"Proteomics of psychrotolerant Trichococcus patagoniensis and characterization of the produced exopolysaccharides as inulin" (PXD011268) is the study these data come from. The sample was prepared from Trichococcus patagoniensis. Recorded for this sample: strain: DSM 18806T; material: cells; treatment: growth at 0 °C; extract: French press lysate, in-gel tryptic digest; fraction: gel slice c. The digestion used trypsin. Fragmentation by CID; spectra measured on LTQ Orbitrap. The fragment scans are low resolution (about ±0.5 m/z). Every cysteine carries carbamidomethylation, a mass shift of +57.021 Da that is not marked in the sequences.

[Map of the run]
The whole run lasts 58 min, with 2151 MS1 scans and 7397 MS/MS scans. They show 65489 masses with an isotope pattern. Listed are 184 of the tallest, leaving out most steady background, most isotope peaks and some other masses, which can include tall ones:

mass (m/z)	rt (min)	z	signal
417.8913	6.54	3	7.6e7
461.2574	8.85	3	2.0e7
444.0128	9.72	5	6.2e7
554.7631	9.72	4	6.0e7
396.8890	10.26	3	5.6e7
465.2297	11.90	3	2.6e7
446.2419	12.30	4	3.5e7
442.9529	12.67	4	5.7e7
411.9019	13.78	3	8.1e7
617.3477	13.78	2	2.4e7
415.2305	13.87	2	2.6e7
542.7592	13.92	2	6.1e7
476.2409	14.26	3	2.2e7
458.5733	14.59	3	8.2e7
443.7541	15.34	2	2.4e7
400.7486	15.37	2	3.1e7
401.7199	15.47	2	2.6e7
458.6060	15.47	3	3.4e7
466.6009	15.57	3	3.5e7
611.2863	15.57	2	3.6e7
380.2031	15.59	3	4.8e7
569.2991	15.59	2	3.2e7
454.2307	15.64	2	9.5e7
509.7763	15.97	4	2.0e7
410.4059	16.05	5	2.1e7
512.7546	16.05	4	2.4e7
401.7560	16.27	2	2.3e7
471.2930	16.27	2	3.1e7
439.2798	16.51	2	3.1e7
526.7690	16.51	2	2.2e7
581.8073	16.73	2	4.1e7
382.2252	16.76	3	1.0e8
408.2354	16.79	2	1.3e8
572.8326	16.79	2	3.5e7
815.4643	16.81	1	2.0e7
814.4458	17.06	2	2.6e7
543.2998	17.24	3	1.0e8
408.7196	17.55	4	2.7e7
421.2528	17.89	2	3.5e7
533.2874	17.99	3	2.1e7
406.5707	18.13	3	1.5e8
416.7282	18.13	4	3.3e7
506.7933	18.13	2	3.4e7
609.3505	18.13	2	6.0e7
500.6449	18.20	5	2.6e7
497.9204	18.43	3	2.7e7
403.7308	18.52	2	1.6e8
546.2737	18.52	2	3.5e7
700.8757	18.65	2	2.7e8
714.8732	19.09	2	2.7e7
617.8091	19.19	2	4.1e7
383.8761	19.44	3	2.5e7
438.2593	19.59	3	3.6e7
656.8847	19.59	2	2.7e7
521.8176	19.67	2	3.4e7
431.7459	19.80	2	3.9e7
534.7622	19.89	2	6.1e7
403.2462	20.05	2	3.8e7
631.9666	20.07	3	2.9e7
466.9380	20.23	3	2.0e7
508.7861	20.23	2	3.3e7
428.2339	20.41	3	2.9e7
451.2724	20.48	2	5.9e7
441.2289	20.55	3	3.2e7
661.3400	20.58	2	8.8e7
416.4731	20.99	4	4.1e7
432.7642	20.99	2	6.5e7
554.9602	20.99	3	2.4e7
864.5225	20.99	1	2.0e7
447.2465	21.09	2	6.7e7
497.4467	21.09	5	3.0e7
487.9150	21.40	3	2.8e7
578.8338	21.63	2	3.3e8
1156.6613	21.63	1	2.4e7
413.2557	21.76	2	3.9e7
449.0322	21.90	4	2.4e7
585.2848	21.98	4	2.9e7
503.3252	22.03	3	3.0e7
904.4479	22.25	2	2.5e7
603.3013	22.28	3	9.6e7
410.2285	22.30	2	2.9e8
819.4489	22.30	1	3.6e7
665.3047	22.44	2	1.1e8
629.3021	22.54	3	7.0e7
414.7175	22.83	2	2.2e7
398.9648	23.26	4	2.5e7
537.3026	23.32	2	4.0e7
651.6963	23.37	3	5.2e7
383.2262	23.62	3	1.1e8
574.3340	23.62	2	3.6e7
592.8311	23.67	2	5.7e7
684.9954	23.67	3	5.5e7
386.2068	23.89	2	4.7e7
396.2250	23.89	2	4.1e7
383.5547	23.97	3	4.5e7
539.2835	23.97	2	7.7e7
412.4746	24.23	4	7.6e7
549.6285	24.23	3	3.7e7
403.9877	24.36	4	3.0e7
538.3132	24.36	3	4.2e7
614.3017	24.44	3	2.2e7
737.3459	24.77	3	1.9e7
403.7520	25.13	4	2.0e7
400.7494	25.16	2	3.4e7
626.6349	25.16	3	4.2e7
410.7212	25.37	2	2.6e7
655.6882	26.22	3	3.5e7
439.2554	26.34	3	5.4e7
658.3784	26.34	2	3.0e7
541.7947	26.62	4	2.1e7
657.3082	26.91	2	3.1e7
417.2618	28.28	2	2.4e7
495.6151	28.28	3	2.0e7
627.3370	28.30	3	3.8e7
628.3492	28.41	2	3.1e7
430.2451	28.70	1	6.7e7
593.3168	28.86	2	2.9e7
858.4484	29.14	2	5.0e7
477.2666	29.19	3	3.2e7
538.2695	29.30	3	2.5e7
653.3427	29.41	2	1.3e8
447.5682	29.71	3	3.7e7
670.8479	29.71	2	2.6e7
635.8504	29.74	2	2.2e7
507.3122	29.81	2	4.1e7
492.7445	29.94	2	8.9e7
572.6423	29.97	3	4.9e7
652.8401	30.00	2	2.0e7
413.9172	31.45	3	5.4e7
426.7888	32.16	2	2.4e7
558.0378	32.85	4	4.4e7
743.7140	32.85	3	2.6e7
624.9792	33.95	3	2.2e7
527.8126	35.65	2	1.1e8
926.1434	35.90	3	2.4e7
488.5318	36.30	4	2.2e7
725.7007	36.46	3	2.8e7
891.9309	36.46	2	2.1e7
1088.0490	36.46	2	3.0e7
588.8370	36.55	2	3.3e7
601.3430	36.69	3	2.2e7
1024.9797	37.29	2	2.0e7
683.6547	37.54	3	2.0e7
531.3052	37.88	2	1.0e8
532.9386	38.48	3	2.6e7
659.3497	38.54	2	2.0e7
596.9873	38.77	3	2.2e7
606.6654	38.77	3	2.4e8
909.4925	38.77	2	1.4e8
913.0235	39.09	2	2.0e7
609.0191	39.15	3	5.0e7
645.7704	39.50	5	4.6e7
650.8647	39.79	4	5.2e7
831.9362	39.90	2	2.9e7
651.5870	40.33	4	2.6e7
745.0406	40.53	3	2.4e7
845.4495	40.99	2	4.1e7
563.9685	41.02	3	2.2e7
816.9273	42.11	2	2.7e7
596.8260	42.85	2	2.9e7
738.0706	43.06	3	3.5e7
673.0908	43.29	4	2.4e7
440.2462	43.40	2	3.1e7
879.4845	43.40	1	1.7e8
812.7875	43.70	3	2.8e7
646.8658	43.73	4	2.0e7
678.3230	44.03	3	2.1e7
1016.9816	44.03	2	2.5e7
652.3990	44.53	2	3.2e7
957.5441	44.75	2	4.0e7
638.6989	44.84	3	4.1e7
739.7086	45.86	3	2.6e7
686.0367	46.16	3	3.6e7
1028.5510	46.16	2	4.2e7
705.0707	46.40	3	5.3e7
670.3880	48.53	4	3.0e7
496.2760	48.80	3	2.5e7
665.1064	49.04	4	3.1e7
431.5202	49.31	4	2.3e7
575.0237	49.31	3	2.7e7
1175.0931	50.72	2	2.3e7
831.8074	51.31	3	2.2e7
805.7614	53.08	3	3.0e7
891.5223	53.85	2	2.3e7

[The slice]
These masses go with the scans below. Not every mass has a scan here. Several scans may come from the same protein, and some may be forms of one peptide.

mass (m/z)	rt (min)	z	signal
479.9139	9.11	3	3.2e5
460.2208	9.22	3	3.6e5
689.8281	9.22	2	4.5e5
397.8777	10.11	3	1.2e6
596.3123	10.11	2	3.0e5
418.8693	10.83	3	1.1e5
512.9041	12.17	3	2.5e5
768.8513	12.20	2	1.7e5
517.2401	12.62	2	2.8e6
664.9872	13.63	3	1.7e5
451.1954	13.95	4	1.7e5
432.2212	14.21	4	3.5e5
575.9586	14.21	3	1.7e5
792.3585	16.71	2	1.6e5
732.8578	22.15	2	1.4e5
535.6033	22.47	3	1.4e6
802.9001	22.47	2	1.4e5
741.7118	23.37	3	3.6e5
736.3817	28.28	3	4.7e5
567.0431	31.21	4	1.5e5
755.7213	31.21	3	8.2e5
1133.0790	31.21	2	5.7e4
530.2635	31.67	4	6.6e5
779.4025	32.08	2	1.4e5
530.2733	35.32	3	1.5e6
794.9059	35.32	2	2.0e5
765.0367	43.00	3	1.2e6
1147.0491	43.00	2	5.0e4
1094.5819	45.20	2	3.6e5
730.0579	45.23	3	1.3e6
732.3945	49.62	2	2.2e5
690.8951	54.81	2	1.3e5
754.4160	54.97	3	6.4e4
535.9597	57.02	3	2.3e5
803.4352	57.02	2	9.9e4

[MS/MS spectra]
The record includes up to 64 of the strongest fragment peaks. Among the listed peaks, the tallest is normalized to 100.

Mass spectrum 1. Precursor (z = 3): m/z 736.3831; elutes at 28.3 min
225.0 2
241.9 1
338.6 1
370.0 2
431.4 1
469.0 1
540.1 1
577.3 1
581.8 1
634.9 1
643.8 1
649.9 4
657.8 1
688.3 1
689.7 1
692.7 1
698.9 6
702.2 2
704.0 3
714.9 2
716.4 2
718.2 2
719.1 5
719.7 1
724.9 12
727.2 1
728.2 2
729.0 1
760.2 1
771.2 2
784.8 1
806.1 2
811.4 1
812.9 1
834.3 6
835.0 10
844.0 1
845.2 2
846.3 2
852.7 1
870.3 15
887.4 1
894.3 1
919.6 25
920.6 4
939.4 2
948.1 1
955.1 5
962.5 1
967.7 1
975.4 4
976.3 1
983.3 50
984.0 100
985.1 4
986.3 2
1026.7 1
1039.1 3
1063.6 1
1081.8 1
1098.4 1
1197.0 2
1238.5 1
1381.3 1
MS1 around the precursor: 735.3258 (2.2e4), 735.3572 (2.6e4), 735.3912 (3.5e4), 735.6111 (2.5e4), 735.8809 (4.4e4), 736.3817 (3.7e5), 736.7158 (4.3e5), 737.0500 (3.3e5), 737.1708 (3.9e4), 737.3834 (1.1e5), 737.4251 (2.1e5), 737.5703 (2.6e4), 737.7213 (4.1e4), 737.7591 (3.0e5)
Candidate sequences:
#1 IQGAVAGVMISASHNPAGDNGIK, 0.90
Marked peaks: 983.3 (y21++); 919.6 (y19++); 870.3 (y18++); 698.9 (y22+++); 834.3 (y17++); 955.1 (y20++); 719.1 (b15++); 806.1 (y16++)

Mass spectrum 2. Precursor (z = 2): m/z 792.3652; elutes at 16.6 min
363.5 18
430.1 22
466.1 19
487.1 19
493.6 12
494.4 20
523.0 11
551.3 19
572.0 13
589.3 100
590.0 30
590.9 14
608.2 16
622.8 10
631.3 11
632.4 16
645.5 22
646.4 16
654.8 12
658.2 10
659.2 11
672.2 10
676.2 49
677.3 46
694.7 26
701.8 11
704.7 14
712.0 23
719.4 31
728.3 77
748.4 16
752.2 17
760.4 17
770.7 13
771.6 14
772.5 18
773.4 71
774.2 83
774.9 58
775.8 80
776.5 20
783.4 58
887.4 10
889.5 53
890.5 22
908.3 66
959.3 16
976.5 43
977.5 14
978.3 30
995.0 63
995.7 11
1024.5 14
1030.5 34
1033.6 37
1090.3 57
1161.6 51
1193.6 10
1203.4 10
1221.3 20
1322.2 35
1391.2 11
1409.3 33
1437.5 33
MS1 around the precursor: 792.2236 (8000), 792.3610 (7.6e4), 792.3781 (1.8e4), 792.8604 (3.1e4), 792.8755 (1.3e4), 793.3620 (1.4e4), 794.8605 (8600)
Candidate sequences:
#1 GAFM[Oxidation]AGGSVNSPETSR, 0.99
Marked peaks: 589.3 (y5+); 728.3 (y14++); 908.3 (b10+); 783.4 (p-H2O++); 1090.3 (y11+); 889.5 (y8+); 1161.6 (y12+); 676.2 (y6+); 976.5 (y9+); 1033.6 (y10+); 1409.3 (b15+); 978.3 (b11-NH3+); 890.5 (y8+ iso1); 1221.3 (b13+); 551.3 (b6+); 466.1 (a5+); 608.2 (b7+); 959.3 (y9-NH3+); 977.5 (y9+ iso1); 654.8 (y13++); 523.0 (a6+); 659.2 (y6-NH3+); 1203.4 (b13-H2O+); 658.2 (y6-H2O+)

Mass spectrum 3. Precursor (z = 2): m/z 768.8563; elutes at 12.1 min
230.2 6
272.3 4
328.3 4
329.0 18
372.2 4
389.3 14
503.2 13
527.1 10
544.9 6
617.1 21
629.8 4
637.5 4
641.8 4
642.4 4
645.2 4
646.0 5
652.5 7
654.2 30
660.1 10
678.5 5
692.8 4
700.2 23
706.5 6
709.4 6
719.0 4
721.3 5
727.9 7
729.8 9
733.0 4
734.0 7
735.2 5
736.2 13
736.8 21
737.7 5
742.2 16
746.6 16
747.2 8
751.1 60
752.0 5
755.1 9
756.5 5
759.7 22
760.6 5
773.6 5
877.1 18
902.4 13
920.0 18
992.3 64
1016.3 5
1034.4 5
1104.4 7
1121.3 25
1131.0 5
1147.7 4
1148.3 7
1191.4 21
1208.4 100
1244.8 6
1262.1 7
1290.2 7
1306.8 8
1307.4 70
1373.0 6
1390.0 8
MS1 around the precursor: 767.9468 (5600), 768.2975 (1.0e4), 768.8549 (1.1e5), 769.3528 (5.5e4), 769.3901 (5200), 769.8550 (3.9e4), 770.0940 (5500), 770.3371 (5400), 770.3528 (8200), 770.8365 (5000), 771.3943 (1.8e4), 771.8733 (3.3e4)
Candidate sequences:
#1 TQVSEDIM[Oxidation]NNNQK, 0.99
Marked peaks: 1208.4 (y10+); 1307.4 (y11+); 992.3 (y8+); 654.2 (y11++); 1121.3 (y9+); 759.7 (p-H2O++); 617.1 (y5+); 1191.4 (y10-NH3+); 920.0 (b8+); 877.1 (y7+); 329.0 (b3+); 503.2 (y4+); 902.4 (b8-H2O+); 660.1 (b6+); 527.1 (b5-H2O+); 755.1 (b7-H2O+); 747.2 (y6-NH3+); 1104.4 (y9-NH3+); 1148.3 (b10+); 544.9 (b5+); 1034.4 (b9+); 1016.3 (b9-H2O+); 372.2 (y3-NH3+)

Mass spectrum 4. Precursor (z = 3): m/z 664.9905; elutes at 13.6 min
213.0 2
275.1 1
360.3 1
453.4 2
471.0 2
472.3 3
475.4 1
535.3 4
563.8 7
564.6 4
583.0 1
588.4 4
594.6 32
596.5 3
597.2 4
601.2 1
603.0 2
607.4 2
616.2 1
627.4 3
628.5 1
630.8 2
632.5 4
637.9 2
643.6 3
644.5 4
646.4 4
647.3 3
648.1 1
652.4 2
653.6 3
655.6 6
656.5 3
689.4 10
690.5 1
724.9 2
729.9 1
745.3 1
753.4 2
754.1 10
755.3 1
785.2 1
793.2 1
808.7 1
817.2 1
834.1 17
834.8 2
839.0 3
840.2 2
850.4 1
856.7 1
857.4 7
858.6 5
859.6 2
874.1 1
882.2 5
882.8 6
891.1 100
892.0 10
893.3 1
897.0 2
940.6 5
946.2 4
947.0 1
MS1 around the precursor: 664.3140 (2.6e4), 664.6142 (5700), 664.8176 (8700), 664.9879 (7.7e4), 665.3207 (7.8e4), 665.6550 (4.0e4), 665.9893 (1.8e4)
Candidate sequences:
#1 LVNCENANM[Oxidation]NKTIDAAAK, 0.99
Marked peaks: 891.1 (y16++); 594.6 (y16+++); 834.1 (y15++); 689.4 (y7+); 754.1 (y14++); 940.6 (y17++); 632.5 (y12++); 690.5 (y7+ iso1)

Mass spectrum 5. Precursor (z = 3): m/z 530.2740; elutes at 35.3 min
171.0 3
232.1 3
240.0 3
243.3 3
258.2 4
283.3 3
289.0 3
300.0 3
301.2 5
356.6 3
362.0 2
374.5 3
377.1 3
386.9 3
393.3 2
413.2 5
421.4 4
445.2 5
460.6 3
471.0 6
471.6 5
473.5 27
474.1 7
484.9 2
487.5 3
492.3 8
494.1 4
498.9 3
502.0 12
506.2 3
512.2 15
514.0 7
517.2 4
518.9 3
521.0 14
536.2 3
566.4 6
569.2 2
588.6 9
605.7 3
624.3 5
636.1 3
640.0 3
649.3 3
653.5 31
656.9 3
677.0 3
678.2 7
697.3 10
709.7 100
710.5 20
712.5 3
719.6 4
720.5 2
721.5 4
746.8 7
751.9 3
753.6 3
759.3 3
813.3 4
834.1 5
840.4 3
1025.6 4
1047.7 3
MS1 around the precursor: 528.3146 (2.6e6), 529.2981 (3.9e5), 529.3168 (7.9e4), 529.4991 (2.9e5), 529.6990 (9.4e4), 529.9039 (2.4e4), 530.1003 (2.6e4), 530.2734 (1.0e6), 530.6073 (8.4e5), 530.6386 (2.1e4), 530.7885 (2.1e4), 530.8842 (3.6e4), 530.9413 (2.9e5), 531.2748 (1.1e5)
Candidate sequences:
#1 AVIEEVEAEMAGKGR, 0.99
Marked peaks: 709.7 (y13++); 653.5 (y12++); 473.5 (y13+++); 588.6 (y11++); 413.2 (b4+); 1047.7 (y10+); 171.0 (b2+); 759.3 (y14++); 232.1 (y2+)

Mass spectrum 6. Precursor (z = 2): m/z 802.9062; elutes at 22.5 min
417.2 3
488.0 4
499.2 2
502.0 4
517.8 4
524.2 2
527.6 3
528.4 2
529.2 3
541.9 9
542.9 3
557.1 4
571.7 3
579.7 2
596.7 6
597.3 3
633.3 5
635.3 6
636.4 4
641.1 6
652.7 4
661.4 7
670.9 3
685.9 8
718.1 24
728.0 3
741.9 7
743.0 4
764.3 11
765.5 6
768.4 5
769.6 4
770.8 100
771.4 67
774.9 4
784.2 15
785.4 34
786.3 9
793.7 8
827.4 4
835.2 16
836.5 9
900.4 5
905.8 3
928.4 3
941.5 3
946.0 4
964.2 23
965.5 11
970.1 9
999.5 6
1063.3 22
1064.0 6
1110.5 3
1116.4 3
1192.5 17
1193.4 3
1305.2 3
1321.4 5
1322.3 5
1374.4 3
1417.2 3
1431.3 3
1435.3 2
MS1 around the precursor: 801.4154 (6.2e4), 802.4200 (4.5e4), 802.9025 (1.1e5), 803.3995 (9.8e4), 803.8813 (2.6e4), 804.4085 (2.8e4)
Relative to scan 5, the neutral mass is about 16.00 Da heavier. Moved by the same mass, divided by the ion's charge: that scan's y10+ to 1063.3, y11++ to 596.7, y13++ to 718.1.
Candidate sequences:
#1 AVIEEVEAEM[Oxidation]AGKGR, 0.99
Marked peaks: 718.1 (y13++); 964.2 (y9+); 1063.3 (y10+); 1192.5 (y11+); 835.2 (y8+); 764.3 (y7+); 541.9 (b5+); 970.1 (b9+); 793.7 (p-H2O++); 765.5 (y7+ iso1); 596.7 (y11++); 641.1 (b6+); 635.3 (y6+); 1321.4 (y12+); 488.0 (y5+); 417.2 (y4+); 542.9 (b5+ iso1); 1193.4 (y11+ iso1); 524.2 (b5-H2O+)

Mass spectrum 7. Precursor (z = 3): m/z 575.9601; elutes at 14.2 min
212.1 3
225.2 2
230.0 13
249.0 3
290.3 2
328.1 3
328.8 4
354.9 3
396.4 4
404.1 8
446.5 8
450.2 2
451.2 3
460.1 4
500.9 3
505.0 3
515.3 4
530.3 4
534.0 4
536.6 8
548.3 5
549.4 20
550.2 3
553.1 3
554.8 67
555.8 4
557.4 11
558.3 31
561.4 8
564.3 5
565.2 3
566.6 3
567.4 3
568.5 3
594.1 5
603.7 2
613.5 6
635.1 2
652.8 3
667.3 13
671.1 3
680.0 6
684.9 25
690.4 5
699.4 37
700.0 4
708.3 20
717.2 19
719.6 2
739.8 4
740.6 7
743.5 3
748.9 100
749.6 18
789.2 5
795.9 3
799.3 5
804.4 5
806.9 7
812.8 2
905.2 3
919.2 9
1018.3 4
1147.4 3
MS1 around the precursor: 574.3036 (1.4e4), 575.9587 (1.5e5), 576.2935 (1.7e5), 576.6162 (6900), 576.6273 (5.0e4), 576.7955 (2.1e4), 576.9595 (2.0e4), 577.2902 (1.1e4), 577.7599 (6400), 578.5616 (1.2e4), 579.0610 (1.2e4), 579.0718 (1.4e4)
Candidate sequences:
#1 TQVGDRYVVEEM[Oxidation]RK, 0.99
Marked peaks: 748.9 (y12++); 699.4 (y11++); 708.3 (y5+); 230.0 (b2+); 919.2 (b8+); 404.1 (y6++); 460.1 (b8++); 1147.4 (b10+); 212.1 (b2-H2O+); 450.2 (y3+)

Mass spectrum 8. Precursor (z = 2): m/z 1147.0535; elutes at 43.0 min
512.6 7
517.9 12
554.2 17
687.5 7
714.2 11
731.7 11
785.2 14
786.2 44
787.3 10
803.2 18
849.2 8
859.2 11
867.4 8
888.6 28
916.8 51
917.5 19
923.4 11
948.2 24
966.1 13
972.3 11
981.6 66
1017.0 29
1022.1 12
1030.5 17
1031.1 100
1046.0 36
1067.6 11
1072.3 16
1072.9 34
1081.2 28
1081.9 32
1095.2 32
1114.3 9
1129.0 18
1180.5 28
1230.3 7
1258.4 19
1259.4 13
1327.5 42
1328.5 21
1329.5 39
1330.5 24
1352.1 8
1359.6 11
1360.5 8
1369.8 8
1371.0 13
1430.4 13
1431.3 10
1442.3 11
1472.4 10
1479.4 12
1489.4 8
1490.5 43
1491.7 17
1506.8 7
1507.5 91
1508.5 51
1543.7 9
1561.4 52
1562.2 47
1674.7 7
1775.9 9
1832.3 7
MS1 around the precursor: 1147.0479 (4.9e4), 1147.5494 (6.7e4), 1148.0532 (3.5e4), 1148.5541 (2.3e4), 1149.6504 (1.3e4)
Candidate sequences:
#1 SDEADTIAYFKEHPLDEVTL, 0.99
Marked peaks: 1031.1 (b18++); 1507.5 (b13+); 981.6 (y17++ or b17++); 916.8 (b16++); 1508.5 (b13+ iso1); 786.2 (y7+); 1490.5 (y12+); 1327.5 (y11+); 1046.0 (y18++); 1095.2 (b10-H2O+); 1180.5 (y10+); 888.6 (y15++); 948.2 (b9-H2O+); 1328.5 (y11+ iso1); 803.2 (b8+); 1491.7 (y12+ iso1); 785.2 (b8-H2O+); 966.1 (b9+); 517.9 (b5+); 923.4 (y8+); 714.2 (b7-H2O+); 859.2 (b15++); 972.3 (y17-H2O++ or b17-H2O++); 787.3 (y7+ iso1); 1543.7 (y13-H2O+); 1489.4 (b13-H2O+); 1674.7 (y14+)

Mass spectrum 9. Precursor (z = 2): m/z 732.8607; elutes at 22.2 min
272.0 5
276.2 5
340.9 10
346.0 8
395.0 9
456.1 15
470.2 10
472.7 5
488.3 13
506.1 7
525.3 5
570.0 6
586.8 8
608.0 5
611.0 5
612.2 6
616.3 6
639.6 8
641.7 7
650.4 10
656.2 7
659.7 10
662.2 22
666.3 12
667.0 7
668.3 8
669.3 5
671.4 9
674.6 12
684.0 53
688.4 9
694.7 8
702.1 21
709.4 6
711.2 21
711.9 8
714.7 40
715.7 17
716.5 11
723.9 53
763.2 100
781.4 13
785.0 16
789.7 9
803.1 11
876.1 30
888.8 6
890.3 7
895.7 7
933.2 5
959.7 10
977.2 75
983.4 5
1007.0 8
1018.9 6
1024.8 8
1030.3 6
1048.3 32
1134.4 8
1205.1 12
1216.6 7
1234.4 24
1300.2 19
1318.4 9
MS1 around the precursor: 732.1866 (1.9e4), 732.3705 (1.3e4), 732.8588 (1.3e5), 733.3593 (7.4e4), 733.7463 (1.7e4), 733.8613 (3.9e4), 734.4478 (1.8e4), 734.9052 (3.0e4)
Candidate sequences:
#1 TEDAATITSEDALK, 0.99
Marked peaks: 763.2 (y7+); 977.2 (y9+); 723.9 (p-H2O++); 684.0 (b7-H2O+); 1048.3 (y10+); 876.1 (y8+); 1234.4 (y12+); 662.2 (y6+); 702.1 (b7+); 1205.1 (b12+); 803.1 (b8+); 1318.4 (b13+); 346.0 (b3+); 1134.4 (b11+); 890.3 (b9+); 1030.3 (y10-H2O+)

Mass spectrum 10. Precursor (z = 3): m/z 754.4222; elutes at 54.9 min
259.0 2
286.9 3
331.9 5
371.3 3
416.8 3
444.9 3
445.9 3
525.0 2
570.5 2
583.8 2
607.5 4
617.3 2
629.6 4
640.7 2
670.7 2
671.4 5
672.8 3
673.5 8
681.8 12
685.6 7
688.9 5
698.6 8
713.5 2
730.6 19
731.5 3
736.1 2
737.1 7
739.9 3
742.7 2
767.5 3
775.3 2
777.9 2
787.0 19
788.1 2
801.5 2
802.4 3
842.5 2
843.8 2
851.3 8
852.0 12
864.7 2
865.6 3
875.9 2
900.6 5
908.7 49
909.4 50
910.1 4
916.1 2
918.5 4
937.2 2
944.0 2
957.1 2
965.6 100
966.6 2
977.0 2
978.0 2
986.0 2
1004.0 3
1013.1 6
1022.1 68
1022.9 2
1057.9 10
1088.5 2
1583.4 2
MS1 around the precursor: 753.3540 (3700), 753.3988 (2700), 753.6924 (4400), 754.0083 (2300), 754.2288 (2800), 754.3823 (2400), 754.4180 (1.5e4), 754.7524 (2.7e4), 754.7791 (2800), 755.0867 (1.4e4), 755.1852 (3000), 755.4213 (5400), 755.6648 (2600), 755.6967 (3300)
Candidate sequences:
#1 FAILDEIDSGLDIDALKVVSK, 0.99
Marked peaks: 965.6 (y18++); 1022.1 (y19++); 909.4 (y17++); 730.6 (y14++); 787.0 (y15++); 681.8 (y19+++); 1057.9 (b20++ or y20++); 851.3 (y16++ or b16++); 673.5 (y6+); 1013.1 (y19-H2O++); 331.9 (b3+); 629.6 (y12++); 802.4 (b7+); 672.8 (y13++)

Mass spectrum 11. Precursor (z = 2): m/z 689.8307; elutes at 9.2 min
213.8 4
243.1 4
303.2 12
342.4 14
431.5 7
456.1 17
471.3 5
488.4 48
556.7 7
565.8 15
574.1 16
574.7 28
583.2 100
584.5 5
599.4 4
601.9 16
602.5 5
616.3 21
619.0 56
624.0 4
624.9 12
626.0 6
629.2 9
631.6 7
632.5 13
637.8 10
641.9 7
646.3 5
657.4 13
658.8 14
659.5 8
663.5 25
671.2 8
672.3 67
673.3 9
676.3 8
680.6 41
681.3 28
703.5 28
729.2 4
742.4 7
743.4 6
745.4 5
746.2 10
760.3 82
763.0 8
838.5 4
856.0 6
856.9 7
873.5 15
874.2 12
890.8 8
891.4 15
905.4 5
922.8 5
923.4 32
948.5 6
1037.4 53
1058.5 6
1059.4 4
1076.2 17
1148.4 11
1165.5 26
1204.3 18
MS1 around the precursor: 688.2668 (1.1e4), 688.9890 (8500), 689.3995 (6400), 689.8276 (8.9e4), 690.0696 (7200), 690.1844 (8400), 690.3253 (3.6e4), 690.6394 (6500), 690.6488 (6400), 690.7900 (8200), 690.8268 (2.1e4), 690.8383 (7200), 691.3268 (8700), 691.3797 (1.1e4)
Candidate sequences:
#1 NVQNYGSQGQQR, 0.99
Marked peaks: 583.2 (y10++); 760.3 (y7+); 619.0 (b5+); 1037.4 (y9+); 488.4 (y4+); 680.6 (p-H2O++); 923.4 (y8+); 703.5 (y6+); 1165.5 (y10+); 616.3 (y5+); 1204.3 (b11+); 456.1 (b4+); 1076.2 (b10+); 891.4 (b8+); 874.2 (b8-NH3+); 303.2 (y2+); 1148.4 (y10-NH3+); 746.2 (b7-NH3+); 676.3 (b6+); 742.4 (y7-H2O+); 1058.5 (b10-H2O+); 948.5 (b9+); 745.4 (b7-H2O+); 905.4 (y8-H2O+)

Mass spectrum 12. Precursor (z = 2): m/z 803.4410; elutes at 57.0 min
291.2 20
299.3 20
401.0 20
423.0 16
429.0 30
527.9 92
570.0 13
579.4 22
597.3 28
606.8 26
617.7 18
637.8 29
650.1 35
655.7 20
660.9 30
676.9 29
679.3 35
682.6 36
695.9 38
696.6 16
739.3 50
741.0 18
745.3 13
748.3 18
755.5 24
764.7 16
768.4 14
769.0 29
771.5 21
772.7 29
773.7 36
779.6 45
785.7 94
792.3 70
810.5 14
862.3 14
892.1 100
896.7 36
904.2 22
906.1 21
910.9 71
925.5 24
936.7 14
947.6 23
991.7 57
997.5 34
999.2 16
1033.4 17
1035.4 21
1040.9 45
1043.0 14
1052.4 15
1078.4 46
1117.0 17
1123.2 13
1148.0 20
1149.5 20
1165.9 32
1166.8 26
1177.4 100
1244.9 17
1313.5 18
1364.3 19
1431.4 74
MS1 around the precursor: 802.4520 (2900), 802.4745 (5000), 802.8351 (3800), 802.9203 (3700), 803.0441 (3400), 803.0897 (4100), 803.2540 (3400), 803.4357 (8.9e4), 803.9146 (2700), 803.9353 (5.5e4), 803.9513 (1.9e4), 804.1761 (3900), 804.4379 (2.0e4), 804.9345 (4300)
Candidate sequences:
#1 SQNVVSVIENIFTR, 0.99
Marked peaks: 1177.4 (y10+); 892.1 (y7+); 527.9 (b5+); 1431.4 (b13+); 991.7 (y8+); 1078.4 (y9+); 695.9 (y12++); 650.1 (y5+); 429.0 (b4+); 401.0 (a4+); 1313.5 (b12-NH3+); 423.0 (y3+); 1052.4 (b10-H2O+)

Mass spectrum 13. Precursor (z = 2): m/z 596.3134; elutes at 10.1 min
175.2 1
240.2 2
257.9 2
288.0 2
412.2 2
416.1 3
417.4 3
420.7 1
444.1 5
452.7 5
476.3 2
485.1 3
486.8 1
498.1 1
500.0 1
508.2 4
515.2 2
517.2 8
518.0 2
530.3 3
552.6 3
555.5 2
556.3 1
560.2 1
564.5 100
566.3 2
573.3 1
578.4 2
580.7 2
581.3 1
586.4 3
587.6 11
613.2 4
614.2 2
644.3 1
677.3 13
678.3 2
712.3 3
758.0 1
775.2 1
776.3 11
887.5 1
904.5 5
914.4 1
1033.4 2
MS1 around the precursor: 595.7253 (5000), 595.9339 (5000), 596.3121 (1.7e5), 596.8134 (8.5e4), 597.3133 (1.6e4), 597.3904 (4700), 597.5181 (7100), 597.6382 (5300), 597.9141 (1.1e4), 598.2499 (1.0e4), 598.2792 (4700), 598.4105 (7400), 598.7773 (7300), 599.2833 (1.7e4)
Candidate sequences:
#1 SAEQVM[Oxidation]INKR, 0.99
Marked peaks: 677.3 (y5+); 776.3 (y6+); 517.2 (y8++); 452.7 (y7++); 904.5 (y7+); 508.2 (y8-H2O++); 530.3 (y4+); 417.4 (y3+); 416.1 (b4+); 552.6 (y9++); 678.3 (y5+ iso1)

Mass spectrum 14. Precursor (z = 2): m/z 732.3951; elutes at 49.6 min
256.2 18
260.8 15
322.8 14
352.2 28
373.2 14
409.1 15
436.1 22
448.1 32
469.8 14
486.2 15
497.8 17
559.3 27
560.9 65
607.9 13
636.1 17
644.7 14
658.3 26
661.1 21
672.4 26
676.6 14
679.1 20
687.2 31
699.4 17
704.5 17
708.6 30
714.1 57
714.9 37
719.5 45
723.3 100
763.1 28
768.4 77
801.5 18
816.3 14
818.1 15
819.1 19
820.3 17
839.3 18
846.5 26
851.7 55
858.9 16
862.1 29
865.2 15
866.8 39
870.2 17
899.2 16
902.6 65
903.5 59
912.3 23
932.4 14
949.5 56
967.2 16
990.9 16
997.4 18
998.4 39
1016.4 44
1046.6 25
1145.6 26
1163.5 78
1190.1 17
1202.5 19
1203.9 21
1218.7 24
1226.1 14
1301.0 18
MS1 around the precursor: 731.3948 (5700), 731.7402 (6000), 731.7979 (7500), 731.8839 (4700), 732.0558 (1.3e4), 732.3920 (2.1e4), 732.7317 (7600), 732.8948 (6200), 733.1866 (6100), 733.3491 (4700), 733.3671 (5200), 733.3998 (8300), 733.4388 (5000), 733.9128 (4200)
Candidate sequences:
#1 DGGAFLTTVNDILK, 0.90
Marked peaks: 723.3 (p-H2O++); 1163.5 (y10+); 560.9 (b6+); 1016.4 (y9+); 448.1 (b5+); 763.1 (b8+); 373.2 (y3+)

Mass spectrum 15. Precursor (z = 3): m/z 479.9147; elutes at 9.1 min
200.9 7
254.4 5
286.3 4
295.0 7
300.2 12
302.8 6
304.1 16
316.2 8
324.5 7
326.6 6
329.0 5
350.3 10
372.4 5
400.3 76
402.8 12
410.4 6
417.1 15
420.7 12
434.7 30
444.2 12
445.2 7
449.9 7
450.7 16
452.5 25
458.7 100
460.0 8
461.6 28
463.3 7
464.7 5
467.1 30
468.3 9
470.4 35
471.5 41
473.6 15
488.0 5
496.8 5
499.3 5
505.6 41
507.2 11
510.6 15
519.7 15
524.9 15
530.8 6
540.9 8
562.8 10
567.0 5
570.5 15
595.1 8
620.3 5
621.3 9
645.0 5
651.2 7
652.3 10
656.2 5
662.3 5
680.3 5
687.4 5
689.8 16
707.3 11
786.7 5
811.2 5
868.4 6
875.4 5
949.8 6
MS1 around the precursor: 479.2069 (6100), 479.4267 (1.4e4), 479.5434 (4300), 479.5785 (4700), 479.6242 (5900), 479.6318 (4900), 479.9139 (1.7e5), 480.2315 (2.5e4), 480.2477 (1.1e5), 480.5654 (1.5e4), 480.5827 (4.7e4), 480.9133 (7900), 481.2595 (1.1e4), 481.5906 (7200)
Candidate sequences:
#1 RGKYM[Oxidation]SEAVPAGR, 0.99
Marked peaks: 400.3 (y4+); 505.6 (b4+); 470.4 (b8++); 434.7 (b7++); 461.6 (b8-H2O++); 570.5 (y6+); 350.3 (y7++); 652.3 (b5+); 786.7 (y8+); 499.3 (y5+)

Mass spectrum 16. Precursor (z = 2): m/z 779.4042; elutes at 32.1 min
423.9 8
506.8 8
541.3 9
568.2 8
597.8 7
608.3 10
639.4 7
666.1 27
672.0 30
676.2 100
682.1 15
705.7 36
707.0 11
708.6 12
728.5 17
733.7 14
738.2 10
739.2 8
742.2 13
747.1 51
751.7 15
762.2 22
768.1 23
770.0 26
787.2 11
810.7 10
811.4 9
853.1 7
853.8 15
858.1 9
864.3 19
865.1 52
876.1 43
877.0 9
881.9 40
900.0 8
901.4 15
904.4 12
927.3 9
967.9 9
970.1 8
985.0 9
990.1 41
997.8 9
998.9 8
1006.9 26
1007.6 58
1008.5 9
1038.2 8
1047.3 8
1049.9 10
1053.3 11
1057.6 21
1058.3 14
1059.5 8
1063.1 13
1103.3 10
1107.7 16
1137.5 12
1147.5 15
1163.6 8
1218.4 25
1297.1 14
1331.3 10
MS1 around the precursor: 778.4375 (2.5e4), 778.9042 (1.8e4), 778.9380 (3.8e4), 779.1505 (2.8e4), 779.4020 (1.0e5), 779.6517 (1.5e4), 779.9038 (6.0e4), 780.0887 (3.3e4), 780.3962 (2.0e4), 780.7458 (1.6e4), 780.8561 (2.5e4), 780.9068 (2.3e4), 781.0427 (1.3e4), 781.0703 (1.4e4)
Candidate sequences:
#1 LILDLNEAPASCNK, 0.99
Marked peaks: 676.2 (y6+); 865.1 (b8-NH3+); 747.1 (y7+); 876.1 (y8+); 990.1 (y9+); 666.1 (y12++); 1218.4 (y11+); 864.3 (b8-H2O+); 682.1 (b6+); 1137.5 (b11+); 1103.3 (y10+); 1331.3 (y12+); 877.0 (y8+ iso1); 858.1 (y8-H2O+); 811.4 (b7+); 568.2 (b5+)

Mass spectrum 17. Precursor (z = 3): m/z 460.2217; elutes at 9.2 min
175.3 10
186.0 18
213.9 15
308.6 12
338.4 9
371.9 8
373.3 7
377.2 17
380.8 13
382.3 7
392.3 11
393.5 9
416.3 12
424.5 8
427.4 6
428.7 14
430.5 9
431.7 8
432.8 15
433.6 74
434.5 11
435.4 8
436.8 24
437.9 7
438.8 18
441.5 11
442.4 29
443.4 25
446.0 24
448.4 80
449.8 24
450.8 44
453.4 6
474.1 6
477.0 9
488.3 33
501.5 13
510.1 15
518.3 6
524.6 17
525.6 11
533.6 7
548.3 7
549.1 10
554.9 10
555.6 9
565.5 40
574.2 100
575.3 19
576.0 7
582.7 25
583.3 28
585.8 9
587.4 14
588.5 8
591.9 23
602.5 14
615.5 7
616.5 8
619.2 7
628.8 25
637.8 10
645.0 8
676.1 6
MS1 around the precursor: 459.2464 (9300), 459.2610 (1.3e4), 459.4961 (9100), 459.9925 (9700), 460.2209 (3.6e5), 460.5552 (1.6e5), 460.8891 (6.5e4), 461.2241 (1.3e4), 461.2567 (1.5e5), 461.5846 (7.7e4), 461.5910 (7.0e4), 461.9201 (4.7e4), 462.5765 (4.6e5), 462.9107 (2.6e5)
The same neutral mass as scan 11, in a different charge state and at about the same time. Recurring here: that scan's b5+, y4+, y5+ and y10++.
Candidate sequences:
#1 NVQNYGSQGQQR, 0.99
Marked peaks: 488.3 (y4+); 583.3 (y10++); 186.0 (a2+); 380.8 (y7++); 175.3 (y1+); 616.5 (y5+); 619.2 (b5+); 382.3 (b7++); 373.3 (b7-H2O++)

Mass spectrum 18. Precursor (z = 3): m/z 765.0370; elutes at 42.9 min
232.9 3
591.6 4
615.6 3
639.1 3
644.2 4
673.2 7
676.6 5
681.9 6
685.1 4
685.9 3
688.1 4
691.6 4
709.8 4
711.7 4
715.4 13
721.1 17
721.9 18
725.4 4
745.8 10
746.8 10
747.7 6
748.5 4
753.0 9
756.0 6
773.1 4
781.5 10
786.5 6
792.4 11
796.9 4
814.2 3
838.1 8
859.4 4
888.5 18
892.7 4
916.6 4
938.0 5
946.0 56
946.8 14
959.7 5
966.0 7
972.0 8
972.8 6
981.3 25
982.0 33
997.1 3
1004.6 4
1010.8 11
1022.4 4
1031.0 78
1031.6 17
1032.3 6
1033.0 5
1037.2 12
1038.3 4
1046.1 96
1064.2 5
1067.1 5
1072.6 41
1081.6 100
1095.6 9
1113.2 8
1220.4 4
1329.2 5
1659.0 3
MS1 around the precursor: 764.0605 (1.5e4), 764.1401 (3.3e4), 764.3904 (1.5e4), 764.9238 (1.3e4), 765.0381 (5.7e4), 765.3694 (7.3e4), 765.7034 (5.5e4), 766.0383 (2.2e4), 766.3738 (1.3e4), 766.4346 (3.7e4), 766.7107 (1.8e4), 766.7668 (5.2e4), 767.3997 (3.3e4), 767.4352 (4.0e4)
Same neutral mass as scan 8, at another charge and at about the same time. Recurring here: scan 8's b15++, b18++, y7+, y15++ and y18++.
Candidate sequences:
#1 SDEADTIAYFKEHPLDEVTL, 0.99
Marked peaks: 1081.6 (b19++); 1046.1 (y18++); 1031.0 (b18++); 946.0 (y16++); 1072.6 (b19-H2O++); 981.3 (b17++ or y17++); 888.5 (y15++); 715.4 (b19-H2O+++ or b7-NH3+); 1037.2 (y18-H2O++); 781.5 (y13++); 838.1 (y14++); 786.5 (y7+); 859.4 (b15++)

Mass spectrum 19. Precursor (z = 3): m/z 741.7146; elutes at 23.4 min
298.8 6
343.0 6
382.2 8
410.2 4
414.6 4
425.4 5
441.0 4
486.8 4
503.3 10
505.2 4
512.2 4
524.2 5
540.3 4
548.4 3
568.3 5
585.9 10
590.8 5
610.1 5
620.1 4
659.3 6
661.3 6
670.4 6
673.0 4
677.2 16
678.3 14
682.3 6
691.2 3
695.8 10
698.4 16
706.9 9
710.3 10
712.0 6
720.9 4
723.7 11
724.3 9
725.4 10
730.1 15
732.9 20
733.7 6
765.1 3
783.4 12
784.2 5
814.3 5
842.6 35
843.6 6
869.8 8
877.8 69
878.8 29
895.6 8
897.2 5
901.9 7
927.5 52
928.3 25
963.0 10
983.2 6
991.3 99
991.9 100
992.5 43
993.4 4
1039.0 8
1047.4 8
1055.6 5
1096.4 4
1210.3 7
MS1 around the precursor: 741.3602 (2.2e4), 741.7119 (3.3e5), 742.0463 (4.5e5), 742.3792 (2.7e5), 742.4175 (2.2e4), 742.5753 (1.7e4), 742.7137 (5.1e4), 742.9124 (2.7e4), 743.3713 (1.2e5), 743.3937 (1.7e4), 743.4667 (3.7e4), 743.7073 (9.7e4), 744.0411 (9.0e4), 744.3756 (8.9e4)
Relative to scan 1, this peptide measures about 15.99 Da heavier. Shifted by that mass, divided by the ion's charge: that scan's y17++ to 842.6, y18++ to 877.8, y19++ to 927.5, y20++ to 963.0.
Candidate sequences:
#1 IQGAVAGVM[Oxidation]ISASHNPAGDNGIK, 0.99
Marked peaks: 991.9 (y21++); 877.8 (y18++); 927.5 (y19++); 842.6 (y17++); 963.0 (y20++); 585.9 (y18+++); 1039.0 (b22++); 590.8 (y12++); 897.2 (b19++); 1055.6 (y22++); 540.3 (b6+)

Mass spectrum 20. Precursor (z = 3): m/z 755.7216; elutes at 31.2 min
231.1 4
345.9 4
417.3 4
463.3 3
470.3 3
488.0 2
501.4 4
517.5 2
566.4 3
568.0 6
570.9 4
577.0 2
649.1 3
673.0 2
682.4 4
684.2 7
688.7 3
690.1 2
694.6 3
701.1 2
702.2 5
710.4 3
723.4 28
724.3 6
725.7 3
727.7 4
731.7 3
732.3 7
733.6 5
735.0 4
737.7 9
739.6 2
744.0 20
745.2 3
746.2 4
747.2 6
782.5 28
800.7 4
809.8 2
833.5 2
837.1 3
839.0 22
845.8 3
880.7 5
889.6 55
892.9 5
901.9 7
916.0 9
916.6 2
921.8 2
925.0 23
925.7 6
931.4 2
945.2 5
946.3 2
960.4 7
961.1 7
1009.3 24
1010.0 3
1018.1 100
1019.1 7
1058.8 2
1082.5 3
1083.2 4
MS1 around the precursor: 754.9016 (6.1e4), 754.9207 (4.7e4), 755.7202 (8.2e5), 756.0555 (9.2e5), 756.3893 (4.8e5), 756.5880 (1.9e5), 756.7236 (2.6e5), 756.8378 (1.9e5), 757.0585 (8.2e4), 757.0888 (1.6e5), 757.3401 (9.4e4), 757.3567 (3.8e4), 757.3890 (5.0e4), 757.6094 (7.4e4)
Candidate sequences:
#1 TEDAATITSEDALKTAALSTQK, 0.99
Marked peaks: 1018.1 (y20++); 889.6 (y17++); 782.5 (y15++); 1009.3 (y20-H2O++); 925.0 (y18++); 839.0 (y16++); 916.0 (y18-H2O++); 901.9 (b18++); 417.3 (b4+); 231.1 (b2+); 566.4 (y11++); 1082.5 (y21++); 463.3 (y4+)

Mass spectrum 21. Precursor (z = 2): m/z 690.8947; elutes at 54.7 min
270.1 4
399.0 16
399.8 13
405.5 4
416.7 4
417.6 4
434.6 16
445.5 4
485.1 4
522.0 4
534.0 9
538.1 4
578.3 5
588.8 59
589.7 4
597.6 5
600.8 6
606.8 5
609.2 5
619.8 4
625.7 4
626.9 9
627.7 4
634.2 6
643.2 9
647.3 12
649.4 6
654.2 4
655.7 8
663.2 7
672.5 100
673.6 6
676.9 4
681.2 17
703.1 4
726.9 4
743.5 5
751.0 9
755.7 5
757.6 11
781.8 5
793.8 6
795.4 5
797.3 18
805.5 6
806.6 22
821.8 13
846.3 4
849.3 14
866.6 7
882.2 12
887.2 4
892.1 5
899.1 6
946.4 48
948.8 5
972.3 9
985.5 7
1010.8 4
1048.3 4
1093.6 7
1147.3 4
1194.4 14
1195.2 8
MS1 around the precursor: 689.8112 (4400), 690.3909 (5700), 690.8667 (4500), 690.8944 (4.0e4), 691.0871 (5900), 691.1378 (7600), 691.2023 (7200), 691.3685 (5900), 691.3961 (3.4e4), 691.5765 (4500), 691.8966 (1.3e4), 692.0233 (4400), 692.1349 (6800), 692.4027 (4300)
Candidate sequences:
#1 VSTFPLEIIFSK, 0.95
Marked peaks: 588.8 (y10-H2O++); 946.4 (y8+); 1194.4 (y10+); 849.3 (y7+); 1147.3 (b10+); 270.1 (b3-H2O+); 887.2 (b8+)

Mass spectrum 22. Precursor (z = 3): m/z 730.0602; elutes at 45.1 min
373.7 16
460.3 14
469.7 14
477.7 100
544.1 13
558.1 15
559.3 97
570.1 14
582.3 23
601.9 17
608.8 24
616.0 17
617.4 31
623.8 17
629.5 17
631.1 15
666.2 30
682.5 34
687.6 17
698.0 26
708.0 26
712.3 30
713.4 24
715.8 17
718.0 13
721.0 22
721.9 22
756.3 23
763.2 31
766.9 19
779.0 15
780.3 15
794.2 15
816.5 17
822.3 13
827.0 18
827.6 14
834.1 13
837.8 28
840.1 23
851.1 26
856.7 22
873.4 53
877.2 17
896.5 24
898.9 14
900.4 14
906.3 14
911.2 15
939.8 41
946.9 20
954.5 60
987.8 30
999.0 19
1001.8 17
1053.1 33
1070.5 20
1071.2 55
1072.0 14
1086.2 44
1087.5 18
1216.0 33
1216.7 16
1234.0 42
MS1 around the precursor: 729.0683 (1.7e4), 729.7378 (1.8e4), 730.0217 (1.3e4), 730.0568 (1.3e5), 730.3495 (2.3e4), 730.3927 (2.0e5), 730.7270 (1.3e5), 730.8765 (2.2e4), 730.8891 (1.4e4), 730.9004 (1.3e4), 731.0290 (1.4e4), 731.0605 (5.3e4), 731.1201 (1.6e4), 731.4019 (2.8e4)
Candidate sequences:
#1 LSELADEVTLYPQELVNVR, 0.90
Marked peaks: 477.7 (y8++); 559.3 (y9++); 954.5 (y8+); 873.4 (y15++); 666.2 (b12++ or y11++); 837.8 (y14++); 582.3 (y5-H2O+); 616.0 (y10++); 715.8 (y12++); 780.3 (y13++)

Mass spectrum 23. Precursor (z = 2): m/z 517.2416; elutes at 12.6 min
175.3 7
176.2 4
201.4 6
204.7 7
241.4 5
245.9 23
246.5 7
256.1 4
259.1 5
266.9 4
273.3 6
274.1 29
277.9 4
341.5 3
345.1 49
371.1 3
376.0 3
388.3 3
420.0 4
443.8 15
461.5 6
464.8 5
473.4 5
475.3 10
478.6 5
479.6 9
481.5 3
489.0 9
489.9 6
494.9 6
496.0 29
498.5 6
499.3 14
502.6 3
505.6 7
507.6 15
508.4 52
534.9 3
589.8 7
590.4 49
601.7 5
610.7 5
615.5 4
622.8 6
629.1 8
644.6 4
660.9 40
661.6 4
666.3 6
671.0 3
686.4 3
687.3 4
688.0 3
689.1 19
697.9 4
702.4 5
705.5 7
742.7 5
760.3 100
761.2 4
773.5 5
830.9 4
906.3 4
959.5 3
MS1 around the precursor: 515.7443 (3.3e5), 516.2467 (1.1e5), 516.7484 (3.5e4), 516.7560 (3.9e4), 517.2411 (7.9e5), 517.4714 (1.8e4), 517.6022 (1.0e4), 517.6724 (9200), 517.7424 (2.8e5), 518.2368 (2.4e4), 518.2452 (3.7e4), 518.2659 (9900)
Candidate sequences:
#1 CIAVDENGR, 0.99
Marked peaks: 760.3 (y7+); 508.4 (p-H2O++); 345.1 (b3+); 590.4 (y5+); 274.1 (b2+); 245.9 (a2+); 689.1 (y6+); 475.3 (y4+); 175.3 (y1+); 761.2 (y7+ iso1); 256.1 (b2-H2O+)

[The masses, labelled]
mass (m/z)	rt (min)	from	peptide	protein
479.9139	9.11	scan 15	RGKYM[Oxidation]SEAVPAGR	Malonyl CoA-acyl carrier protein transacylase (A0A2T5IKG3)
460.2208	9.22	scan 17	NVQNYGSQGQQR	recF
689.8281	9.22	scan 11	NVQNYGSQGQQR	recF
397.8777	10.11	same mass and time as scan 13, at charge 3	SAEQVM[Oxidation]INKR	LysM repeat protein (A0A2T5ILI9)
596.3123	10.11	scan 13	SAEQVM[Oxidation]INKR	LysM repeat protein (A0A2T5ILI9)
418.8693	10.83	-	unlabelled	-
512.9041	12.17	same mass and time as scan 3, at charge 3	TQVSEDIM[Oxidation]NNNQK	whiA
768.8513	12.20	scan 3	TQVSEDIM[Oxidation]NNNQK	whiA
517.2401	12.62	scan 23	CIAVDENGR	glmM
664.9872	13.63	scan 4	LVNCENANM[Oxidation]NKTIDAAAK	whiA
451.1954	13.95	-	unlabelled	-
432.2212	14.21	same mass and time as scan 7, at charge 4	TQVGDRYVVEEM[Oxidation]RK	glmM
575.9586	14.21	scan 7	TQVGDRYVVEEM[Oxidation]RK	glmM
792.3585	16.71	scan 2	GAFM[Oxidation]AGGSVNSPETSR	whiA
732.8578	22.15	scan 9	TEDAATITSEDALK	Amino acid ABC transporter substrate-binding protein (PAAT family) (A0A2T5IHJ0)
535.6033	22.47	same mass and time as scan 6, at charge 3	AVIEEVEAEM[Oxidation]AGKGR	glmM
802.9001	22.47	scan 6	AVIEEVEAEM[Oxidation]AGKGR	glmM
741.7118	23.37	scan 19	IQGAVAGVM[Oxidation]ISASHNPAGDNGIK	glmM
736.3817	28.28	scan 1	IQGAVAGVMISASHNPAGDNGIK	glmM
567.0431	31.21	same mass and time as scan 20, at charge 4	TEDAATITSEDALKTAALSTQK	Amino acid ABC transporter substrate-binding protein (PAAT family) (A0A2T5IHJ0)
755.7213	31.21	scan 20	TEDAATITSEDALKTAALSTQK	Amino acid ABC transporter substrate-binding protein (PAAT family) (A0A2T5IHJ0)
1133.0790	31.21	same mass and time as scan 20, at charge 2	TEDAATITSEDALKTAALSTQK	Amino acid ABC transporter substrate-binding protein (PAAT family) (A0A2T5IHJ0)
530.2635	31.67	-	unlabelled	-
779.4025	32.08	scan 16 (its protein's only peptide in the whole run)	LILDLNEAPASCNK	Cof subfamily protein (Haloacid dehalogenase superfamily)/HAD superfamily hydrolase (TIGR01484 family) (A0A2T5IFU7) (rests on one peptide)
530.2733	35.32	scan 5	AVIEEVEAEMAGKGR	glmM
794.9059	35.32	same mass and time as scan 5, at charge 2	AVIEEVEAEMAGKGR	glmM
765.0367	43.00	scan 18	SDEADTIAYFKEHPLDEVTL	Riboflavin biosynthesis protein (A0A2T5ILN9)
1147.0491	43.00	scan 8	SDEADTIAYFKEHPLDEVTL	Riboflavin biosynthesis protein (A0A2T5ILN9)
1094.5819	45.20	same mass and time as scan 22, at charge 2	LSELADEVTLYPQELVNVR	glmM
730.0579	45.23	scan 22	LSELADEVTLYPQELVNVR	glmM
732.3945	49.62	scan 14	DGGAFLTTVNDILK	Amino acid ABC transporter substrate-binding protein (PAAT family) (A0A2T5IHJ0)
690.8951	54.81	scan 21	VSTFPLEIIFSK	recF
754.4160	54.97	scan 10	FAILDEIDSGLDIDALKVVSK	Iron-regulated ABC transporter ATPase subunit SufC (A0A2T5IIU6)
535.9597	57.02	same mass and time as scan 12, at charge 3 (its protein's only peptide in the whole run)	SQNVVSVIENIFTR	Uncharacterized protein (A0A2T5IKZ5) (rests on one peptide)
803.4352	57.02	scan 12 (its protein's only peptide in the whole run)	SQNVVSVIENIFTR	Uncharacterized protein (A0A2T5IKZ5) (rests on one peptide)

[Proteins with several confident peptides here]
- Scans 1, 5, 6, 7, 19, 22 and 23: 5 peptides of Phosphoglucosamine mutase (glmM, A0A2T5INY0). These scans cover residues 91-113, 249-257, 307-320, 362-380 and 395-409 of its 450 residues.
- Scans 2, 3 and 4: 3 peptides of Probable cell division protein WhiA (whiA, A0A2T5IMF3). These scans cover residues 110-122, 129-144 and 222-239 of its 313 residues.
- Scans 9, 14 and 20: 3 peptides of Amino acid ABC transporter substrate-binding protein (PAAT family) (C8U37_11459, A0A2T5IHJ0). These scans cover residues 147-168 and 244-257 of its 282 residues.
- Scans 11, 17 and 21: 2 peptides of DNA replication and repair protein RecF (recF, A0A2T5IIJ0). These scans cover residues 78-89 and 278-289 of its 373 residues.